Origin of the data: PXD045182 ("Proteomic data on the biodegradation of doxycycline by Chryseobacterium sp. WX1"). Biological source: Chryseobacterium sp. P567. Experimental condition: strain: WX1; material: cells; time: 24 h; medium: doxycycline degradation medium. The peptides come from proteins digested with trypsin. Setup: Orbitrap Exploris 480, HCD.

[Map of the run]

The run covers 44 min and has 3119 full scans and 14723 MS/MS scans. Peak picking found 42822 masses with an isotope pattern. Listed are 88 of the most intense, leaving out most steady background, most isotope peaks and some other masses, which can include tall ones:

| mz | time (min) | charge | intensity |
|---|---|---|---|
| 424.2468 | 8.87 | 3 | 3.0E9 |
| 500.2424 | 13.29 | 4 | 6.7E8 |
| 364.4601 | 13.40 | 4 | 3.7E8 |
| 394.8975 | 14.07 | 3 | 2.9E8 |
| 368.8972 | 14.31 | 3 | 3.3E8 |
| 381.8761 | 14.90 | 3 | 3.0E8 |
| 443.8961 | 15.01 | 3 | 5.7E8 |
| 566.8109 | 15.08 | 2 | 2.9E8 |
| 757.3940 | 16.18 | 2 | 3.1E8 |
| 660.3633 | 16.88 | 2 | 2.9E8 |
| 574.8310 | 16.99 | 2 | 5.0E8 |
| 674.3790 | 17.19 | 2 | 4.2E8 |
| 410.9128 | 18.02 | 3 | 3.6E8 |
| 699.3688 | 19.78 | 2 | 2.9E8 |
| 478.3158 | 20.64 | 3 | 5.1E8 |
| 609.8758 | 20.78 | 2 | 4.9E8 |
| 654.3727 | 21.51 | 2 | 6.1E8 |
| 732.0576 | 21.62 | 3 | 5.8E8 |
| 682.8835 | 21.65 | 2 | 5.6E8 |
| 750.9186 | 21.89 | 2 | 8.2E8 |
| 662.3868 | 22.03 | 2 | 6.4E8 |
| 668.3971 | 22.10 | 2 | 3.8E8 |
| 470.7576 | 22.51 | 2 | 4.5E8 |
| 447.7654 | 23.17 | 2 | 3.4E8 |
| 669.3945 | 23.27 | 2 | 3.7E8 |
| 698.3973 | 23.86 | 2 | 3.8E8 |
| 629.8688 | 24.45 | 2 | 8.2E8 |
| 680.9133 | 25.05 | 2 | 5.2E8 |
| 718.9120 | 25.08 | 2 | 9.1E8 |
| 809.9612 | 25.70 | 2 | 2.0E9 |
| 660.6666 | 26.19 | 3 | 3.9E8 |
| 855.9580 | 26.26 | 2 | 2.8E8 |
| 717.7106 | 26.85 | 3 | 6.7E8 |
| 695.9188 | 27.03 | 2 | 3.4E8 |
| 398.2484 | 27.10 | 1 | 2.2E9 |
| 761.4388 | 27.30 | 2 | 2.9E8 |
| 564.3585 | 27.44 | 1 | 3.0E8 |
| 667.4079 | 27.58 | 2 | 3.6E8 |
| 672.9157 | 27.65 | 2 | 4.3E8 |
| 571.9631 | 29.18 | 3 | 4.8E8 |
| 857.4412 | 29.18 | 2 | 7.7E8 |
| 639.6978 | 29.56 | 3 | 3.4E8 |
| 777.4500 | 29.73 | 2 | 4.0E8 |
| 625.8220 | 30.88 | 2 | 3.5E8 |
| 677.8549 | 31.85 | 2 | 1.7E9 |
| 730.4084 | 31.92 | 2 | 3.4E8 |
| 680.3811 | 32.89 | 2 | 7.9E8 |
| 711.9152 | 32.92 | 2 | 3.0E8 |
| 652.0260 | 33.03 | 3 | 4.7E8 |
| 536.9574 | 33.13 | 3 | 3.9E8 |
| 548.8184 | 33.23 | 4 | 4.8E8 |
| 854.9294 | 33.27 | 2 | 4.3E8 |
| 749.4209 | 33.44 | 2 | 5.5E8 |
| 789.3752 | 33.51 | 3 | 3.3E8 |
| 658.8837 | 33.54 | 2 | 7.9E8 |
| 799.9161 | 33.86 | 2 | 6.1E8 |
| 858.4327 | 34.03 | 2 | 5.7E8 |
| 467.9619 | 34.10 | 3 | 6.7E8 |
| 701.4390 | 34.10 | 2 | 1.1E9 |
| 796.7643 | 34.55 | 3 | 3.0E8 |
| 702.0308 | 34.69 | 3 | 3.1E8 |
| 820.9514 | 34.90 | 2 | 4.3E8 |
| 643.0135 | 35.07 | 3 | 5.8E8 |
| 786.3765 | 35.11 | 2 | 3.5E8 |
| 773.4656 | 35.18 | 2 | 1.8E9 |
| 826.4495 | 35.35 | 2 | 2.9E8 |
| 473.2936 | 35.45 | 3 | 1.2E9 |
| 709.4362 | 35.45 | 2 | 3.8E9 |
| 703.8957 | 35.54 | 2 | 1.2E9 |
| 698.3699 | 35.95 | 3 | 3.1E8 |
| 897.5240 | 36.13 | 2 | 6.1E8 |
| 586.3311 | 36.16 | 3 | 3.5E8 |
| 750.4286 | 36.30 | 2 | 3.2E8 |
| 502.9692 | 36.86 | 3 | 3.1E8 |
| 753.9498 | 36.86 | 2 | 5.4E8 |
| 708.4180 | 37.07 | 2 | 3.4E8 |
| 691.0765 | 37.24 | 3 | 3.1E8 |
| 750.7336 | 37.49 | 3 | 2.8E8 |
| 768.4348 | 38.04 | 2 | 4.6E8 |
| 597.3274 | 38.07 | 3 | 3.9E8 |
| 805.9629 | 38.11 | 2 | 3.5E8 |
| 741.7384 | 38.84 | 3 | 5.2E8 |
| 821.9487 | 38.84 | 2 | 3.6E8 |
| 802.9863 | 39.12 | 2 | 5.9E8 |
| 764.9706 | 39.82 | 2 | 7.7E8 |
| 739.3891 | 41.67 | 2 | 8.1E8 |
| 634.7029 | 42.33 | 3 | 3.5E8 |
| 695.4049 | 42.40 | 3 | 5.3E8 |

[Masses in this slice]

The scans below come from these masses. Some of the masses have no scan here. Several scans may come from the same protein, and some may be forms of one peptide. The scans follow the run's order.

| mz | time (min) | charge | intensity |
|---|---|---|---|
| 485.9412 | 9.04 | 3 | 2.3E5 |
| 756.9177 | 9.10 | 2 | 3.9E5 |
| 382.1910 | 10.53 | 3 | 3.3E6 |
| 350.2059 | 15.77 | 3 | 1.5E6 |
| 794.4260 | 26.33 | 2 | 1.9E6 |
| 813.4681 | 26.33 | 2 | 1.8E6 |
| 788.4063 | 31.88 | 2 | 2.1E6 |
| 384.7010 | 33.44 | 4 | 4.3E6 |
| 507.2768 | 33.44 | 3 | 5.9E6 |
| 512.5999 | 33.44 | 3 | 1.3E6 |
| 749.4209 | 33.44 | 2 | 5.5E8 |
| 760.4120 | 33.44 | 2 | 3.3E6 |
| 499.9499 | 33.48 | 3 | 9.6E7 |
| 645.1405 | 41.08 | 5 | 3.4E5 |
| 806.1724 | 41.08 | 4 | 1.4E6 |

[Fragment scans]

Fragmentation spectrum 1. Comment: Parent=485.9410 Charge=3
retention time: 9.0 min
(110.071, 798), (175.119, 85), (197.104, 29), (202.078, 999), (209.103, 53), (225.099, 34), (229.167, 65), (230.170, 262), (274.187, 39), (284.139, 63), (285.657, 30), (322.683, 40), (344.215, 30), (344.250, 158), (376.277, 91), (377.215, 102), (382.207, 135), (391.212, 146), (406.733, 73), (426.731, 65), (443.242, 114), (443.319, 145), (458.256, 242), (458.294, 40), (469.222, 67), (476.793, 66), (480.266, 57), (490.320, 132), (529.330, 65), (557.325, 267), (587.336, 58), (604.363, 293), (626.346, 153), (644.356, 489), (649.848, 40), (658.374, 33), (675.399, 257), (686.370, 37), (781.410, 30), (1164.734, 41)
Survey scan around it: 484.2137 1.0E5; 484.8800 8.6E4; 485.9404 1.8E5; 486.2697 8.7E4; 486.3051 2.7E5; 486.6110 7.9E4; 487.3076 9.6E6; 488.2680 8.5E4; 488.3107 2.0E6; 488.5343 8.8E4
Possible identities:
1. [TMT6plex]-NNVSHANNK[TMT6plex]: 99%
Fragment annotation:
110.071: imm. H
197.104: SH-CO internal
209.103: HA internal
225.099: SH internal
230.170: intact tag
344.215: b1
376.277: y1
382.207: b5-H2O++
391.212: b5++
406.733: y5++
426.731: b6++
458.256: b2
480.266: p-NH3+++
490.320: y2
529.330: a3
557.325: b3
587.336: y3-NH3
604.363: y3
626.346: b4-H2O
644.356: b4
658.374: y4-NH3
675.399: y4
781.410: b5

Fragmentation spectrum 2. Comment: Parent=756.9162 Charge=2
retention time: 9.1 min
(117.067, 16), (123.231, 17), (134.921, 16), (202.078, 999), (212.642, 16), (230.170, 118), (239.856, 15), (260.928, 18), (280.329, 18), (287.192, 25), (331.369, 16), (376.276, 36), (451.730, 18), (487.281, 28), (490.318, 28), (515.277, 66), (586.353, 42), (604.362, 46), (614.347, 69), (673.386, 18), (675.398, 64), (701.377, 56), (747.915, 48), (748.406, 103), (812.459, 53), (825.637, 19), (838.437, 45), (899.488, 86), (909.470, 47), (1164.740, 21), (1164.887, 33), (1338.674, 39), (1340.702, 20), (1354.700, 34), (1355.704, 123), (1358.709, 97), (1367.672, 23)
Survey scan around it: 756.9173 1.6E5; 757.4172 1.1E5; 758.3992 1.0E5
Relative to scan 1, the neutral mass is about 57.02 Da heavier. Recurring here: that scan's y1, y2, y3 and y4. Moved by the same mass: that scan's b2 to 515.277 (b3 here), b3 to 614.347 (b4 here), b4 to 701.377 (b5 here), b5 to 838.437 (b6 here).
Possible identities:
1. [TMT6plex]-GNNVSHANNK[TMT6plex]: 99%
Fragment annotation:
230.170: intact tag
287.192: b1
376.276: y1
487.281: a3
490.318: y2
515.277: b3
586.353: y3-H2O
604.362: y3
614.347: b4
673.386: a5
675.398: y4
701.377: b5
747.915: p-H2O++
748.406: p-NH3++
812.459: y5
838.437: b6
899.488: y6
909.470: b7

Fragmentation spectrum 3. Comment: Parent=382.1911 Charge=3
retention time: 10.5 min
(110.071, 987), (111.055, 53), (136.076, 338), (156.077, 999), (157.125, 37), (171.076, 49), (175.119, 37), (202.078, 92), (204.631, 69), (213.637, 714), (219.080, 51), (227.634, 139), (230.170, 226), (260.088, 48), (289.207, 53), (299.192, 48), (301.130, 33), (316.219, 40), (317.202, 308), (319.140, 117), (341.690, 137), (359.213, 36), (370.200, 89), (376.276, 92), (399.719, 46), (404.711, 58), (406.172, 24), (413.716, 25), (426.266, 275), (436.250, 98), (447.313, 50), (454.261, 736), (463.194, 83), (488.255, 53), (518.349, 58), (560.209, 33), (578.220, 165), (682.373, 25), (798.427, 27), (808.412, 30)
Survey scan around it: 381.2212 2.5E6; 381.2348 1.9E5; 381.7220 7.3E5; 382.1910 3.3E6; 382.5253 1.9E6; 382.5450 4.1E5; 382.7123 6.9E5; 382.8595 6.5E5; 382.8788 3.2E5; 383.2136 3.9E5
Possible identities:
1. [TMT6plex]-SHIDGSYH: 99%
Fragment annotation:
110.071: imm. H
136.076: imm. Y
156.077: y1
227.634: b2++
230.170: intact tag
260.088: DGS internal
289.207: a1
301.130: y2-H2O
317.202: b1
319.140: y2
341.690: b4++
370.200: b5++
404.711: b6-H2O++
406.172: y3
413.716: b6++
426.266: a2
436.250: b2-H2O
454.261: b2
463.194: y4
560.209: y5-H2O
578.220: y5
682.373: b4
808.412: b6-H2O

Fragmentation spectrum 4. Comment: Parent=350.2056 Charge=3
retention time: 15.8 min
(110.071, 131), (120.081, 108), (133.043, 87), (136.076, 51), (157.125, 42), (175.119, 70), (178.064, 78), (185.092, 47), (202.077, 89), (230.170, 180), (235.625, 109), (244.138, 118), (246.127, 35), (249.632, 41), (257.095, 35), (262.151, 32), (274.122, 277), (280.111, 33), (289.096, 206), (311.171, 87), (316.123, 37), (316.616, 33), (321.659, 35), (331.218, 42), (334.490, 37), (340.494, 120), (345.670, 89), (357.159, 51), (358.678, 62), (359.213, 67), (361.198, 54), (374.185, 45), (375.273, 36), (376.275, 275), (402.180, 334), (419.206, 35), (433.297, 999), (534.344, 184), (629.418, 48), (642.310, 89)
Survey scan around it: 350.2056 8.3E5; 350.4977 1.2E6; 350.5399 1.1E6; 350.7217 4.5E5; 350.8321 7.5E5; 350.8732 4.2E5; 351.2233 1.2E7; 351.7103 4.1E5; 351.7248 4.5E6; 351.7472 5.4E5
Possible identities:
1. IC[Carbamidomethyl]QITGK[TMT6plex]: 98%
Fragment annotation:
133.043: imm. C(cam)
230.170: intact tag
246.127: a2
274.122: b2
289.096: C[Carbamidomethyl]Q internal
374.185: a3
376.275: y1
402.180: b3
433.297: y2
534.344: y3
629.418: y4-H2O

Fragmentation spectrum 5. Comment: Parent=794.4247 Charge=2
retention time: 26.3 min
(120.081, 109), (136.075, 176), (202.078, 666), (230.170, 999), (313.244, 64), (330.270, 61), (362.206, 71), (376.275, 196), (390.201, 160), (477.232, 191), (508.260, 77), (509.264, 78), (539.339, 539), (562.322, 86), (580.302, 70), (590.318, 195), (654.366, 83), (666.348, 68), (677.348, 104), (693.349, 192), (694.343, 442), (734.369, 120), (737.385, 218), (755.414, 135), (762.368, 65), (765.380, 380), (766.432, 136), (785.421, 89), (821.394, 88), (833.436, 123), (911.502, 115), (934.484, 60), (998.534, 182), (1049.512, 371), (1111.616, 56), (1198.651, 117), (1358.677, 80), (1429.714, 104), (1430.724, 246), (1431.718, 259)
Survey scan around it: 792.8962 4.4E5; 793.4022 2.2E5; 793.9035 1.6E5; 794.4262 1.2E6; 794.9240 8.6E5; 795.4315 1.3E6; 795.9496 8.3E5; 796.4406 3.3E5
Possible identities:
1. [TMT6plex]-C[Carbamidomethyl]SISGVTDYK[TMT6plex]: 99%
Fragment annotation:
136.075: imm. Y
230.170: intact tag
362.206: a1
376.275: y1
390.201: b1
477.232: b2
539.339: y2
562.322: a3
590.318: b3
654.366: y3
677.348: b4
734.369: b5
755.414: y4
785.421: p-H2O++
833.436: b6
911.502: y6
934.484: b7
998.534: y7
1049.512: b8
1111.616: y8
1198.651: y9

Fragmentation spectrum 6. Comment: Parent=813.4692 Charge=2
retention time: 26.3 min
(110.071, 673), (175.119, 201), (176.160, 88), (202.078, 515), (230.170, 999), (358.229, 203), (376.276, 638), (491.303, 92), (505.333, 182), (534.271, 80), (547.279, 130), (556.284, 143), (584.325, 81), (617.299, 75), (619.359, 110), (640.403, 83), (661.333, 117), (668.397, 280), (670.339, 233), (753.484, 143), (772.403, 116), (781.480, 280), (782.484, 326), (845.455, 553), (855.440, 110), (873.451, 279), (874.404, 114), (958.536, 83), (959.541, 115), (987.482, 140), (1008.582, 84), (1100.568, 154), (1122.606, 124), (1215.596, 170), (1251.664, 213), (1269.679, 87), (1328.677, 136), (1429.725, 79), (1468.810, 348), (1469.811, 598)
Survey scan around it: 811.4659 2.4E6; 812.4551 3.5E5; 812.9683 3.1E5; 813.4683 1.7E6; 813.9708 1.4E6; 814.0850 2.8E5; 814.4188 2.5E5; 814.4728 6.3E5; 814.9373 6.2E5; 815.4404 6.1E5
Possible identities:
1. K[TMT6plex]FYLPEQDK[TMT6plex]: 85%
Fragment annotation:
230.170: intact tag
376.276: y1
491.303: y2
505.333: b2
619.359: y3
640.403: a3
668.397: b3
753.484: a4
781.480: b4
845.455: y5
958.536: y6

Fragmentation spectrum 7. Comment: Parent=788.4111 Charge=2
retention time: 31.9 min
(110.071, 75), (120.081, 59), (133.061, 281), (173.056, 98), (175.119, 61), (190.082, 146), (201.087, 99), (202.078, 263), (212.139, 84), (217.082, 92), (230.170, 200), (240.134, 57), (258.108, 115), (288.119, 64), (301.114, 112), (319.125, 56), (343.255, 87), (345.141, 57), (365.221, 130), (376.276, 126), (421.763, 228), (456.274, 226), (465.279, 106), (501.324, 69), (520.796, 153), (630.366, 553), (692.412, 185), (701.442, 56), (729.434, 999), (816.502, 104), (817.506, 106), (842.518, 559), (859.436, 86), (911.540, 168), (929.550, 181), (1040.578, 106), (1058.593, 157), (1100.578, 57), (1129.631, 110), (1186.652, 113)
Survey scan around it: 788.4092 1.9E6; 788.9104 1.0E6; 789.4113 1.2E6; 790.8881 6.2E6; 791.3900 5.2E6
Possible identities:
1. [TMT6plex]-ISAEVISEAGAEGN: 90%
Fragment annotation:
133.061: y1
173.056: y2-NH3
190.082: y2
201.087: AE internal
217.082: SE internal
230.170: intact tag
258.108: EAG internal
288.119: SAE internal
301.114: y3-H2O
319.125: y3
343.255: b1
345.141: SEAG internal
501.324: b3
630.366: b4
701.442: a5
729.434: b5
842.518: b6
911.540: b7-H2O
929.550: b7
1040.578: b8-H2O
1058.593: b8
1129.631: b9
1186.652: b10

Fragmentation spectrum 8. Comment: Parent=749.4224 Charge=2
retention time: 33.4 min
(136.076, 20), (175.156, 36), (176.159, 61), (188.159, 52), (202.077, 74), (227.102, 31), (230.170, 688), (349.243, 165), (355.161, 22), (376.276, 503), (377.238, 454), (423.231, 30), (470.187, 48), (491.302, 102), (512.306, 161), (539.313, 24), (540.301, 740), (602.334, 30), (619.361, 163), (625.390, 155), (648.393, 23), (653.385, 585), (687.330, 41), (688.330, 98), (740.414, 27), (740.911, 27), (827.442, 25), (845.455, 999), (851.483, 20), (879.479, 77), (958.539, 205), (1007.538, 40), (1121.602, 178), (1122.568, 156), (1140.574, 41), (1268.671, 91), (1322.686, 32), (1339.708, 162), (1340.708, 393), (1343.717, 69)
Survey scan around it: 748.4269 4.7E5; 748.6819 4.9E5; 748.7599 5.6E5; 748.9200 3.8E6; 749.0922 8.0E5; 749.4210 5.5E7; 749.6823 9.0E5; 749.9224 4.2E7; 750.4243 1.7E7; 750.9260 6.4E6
Compared with scan 6, the neutral mass is about 128.09 Da lighter. Recurring here: that scan's y1, y2, y3, y5 and y6. Moved by the same mass: scan 6's b2 to 377.238 (b1 here), b3 to 540.301 (b2 here), b4 to 653.385 (b3 here).
Possible identities:
1. [TMT6plex]-FYLPEQDK[TMT6plex]: 99%
Fragment annotation:
136.076: imm. Y
227.102: PE internal
230.170: intact tag
349.243: a1
355.161: PEQ internal
376.276: y1
377.238: b1
423.231: y5++
470.187: PEQD internal
491.302: y2
512.306: a2
540.301: b2
602.334: y3-NH3
619.361: y3
625.390: a3
653.385: b3
740.414: p-H2O++
740.911: p-NH3++
827.442: y5-H2O
845.455: y5
851.483: a5
879.479: b5
958.539: y6
1007.538: b6
1121.602: y7
1122.568: b7

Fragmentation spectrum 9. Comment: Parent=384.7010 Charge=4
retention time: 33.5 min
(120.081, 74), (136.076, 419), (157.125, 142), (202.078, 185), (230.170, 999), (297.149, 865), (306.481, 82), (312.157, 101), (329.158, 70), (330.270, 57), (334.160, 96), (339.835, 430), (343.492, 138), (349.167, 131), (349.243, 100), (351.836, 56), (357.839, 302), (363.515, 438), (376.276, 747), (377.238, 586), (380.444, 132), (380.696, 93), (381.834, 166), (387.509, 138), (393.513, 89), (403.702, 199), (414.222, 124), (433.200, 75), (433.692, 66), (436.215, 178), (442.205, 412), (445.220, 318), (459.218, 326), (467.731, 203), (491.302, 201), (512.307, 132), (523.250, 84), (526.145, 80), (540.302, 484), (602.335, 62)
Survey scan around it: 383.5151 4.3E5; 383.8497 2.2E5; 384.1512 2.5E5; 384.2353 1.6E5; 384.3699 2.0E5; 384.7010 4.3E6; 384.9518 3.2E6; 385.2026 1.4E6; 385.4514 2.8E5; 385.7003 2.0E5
Against scan 8, the neutral mass is about 37.94 Da heavier. Recurring here: that scan's b1, b2, y1 and y2. Moved by the same mass, divided by the ion's charge: that scan's y5++ to 442.205.
Possible identities:
1. [TMT6plex]-FYLPEQDK[TMT6plex], carrying a calcium ion in place of two protons (+37.947 Da) at an undetermined site: 90%
Fragment annotation:
120.081: imm. F
136.076: imm. Y
230.170: intact tag
349.243: a1
376.276: y1
377.238: b1
380.444: p-NH3++++
380.696: p-NH3++++ isotope
433.200: y5-H2O++
433.692: y5-NH3++
442.205: y5++
491.302: y2
512.307: a2
540.302: b2
602.335: y3-NH3

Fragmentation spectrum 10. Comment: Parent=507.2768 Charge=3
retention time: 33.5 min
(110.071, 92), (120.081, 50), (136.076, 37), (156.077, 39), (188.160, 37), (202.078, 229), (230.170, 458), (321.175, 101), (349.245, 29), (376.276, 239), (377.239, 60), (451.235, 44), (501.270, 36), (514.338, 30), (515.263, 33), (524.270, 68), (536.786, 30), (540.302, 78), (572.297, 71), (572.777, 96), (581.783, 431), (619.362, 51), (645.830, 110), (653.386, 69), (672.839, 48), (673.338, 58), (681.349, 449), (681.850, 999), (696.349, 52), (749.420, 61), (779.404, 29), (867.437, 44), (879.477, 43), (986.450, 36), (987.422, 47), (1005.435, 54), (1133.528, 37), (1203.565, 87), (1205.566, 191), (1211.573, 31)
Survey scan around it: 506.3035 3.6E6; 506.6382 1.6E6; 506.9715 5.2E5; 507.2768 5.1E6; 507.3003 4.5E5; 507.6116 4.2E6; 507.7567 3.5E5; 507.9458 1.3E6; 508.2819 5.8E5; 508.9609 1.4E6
Relative to scan 8, this peptide measures about 21.98 Da heavier. Recurring here: that scan's b1, b2, b3, y1 and y3. Moved by the same mass: scan 8's y5 to 867.437.
Possible identities:
1. [TMT6plex]-FYLPEQDK[TMT6plex] with a sodium ion in place of a proton (+21.982 Da) (unlocalised): 90%
Fragment annotation:
120.081: imm. F
136.076: imm. Y
230.170: intact tag
349.245: a1
376.276: y1
377.239: b1
501.270: p-H2O+++
540.302: b2
572.297: y7++
619.362: y3
653.386: b3
867.437: y5

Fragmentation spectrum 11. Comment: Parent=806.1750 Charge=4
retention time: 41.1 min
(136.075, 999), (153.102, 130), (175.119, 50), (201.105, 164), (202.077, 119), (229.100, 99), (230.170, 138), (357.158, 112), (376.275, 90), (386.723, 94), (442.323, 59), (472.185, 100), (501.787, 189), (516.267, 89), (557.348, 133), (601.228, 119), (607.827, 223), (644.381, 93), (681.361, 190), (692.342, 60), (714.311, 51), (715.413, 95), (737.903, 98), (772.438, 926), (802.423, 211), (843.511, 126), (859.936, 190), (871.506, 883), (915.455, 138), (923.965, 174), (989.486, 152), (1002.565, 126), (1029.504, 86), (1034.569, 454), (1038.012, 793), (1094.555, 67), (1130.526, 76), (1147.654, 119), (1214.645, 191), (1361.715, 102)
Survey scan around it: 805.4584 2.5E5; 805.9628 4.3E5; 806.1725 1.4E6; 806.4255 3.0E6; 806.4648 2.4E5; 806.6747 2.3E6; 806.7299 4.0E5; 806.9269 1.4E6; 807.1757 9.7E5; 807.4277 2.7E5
Possible identities:
1. [TMT6plex]-LVDSAGVYLPMQDEIFPDK[TMT6plex]EHFGR: 99%
Fragment annotation:
136.075: imm. Y
175.119: y1
201.105: PM-CO internal
229.100: PM internal
230.170: intact tag
357.158: PMQ internal
442.323: b2
472.185: PMQD internal
501.787: y6++
516.267: y4
557.348: b3
601.228: PMQDE internal
607.827: y8++
644.381: b4
681.361: y9++
692.342: y15+++
714.311: PMQDEI internal
715.413: b5
737.903: y10++
772.438: b6
802.423: y11++
843.511: a7
859.936: y12++
871.506: b7
915.455: y13-NH3++
923.965: y13++
989.486: y14++
1002.565: y6
1029.504: y15-NH3++
1034.569: b8
1038.012: y15++
1094.555: y16++
1147.654: b9
1214.645: y8
1361.715: y9

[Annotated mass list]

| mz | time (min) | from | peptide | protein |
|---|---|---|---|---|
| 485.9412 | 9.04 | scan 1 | [TMT6plex]-NNVSHANNK[TMT6plex] | rpmB |
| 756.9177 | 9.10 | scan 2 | [TMT6plex]-GNNVSHANNK[TMT6plex] | rpmB |
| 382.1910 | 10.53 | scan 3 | [TMT6plex]-SHIDGSYH | tgt |
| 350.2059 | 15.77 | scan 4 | IC[Carbamidomethyl]QITGK[TMT6plex] | rpmB |
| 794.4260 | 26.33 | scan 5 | [TMT6plex]-C[Carbamidomethyl]SISGVTDYK[TMT6plex] | Acyl-CoA carboxylase subunit beta (A0A411DPF5) |
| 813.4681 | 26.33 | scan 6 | K[TMT6plex]FYLPEQDK[TMT6plex] | rpmB |
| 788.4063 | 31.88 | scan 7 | [TMT6plex]-ISAEVISEAGAEGN | tgt |
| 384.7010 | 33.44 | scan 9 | [TMT6plex]-FYLPEQDK[TMT6plex] + a calcium ion in place of two protons (+37.947 Da) (site open) | rpmB |
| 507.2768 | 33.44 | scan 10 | [TMT6plex]-FYLPEQDK[TMT6plex] with a sodium ion in place of a proton (+21.982 Da); the site is not settled | rpmB |
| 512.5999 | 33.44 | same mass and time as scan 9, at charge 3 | [TMT6plex]-FYLPEQDK[TMT6plex] plus a calcium ion in place of two protons (+37.947 Da), site not determined | rpmB |
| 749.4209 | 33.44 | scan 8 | [TMT6plex]-FYLPEQDK[TMT6plex] | rpmB |
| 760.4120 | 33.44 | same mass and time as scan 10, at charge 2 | [TMT6plex]-FYLPEQDK[TMT6plex] + a sodium ion in place of a proton (+21.982 Da) (site open) | rpmB |
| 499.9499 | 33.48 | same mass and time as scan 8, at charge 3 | [TMT6plex]-FYLPEQDK[TMT6plex] | rpmB |
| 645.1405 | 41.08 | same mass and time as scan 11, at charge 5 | [TMT6plex]-LVDSAGVYLPMQDEIFPDK[TMT6plex]EHFGR | Acyl-CoA carboxylase subunit beta (A0A411DPF5) |
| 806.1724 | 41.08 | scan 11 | [TMT6plex]-LVDSAGVYLPMQDEIFPDK[TMT6plex]EHFGR | Acyl-CoA carboxylase subunit beta (A0A411DPF5) |

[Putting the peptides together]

- Scans 1, 2, 4, 6, 8, 9 and 10: 5 peptides of Large ribosomal subunit protein bL28 (rpmB, A0A1Z3W4J5, Chryseobacterium indologenes). These scans cover residues 4-10, 15-24 and 37-45 of its 80 residues.
- Scans 3 and 7: 2 peptides of Queuine tRNA-ribosyltransferase (tgt, A0A1Z3W6U7, Chryseobacterium indologenes). These scans cover residues 116-123 and 204-217 of its 376 residues.
- Scans 5 and 11: 2 peptides of Acyl-CoA carboxylase subunit beta (EU348_13850, A0A411DPF5, Chryseobacterium indologenes). These scans cover residues 134-157 and 231-240 of its 542 residues.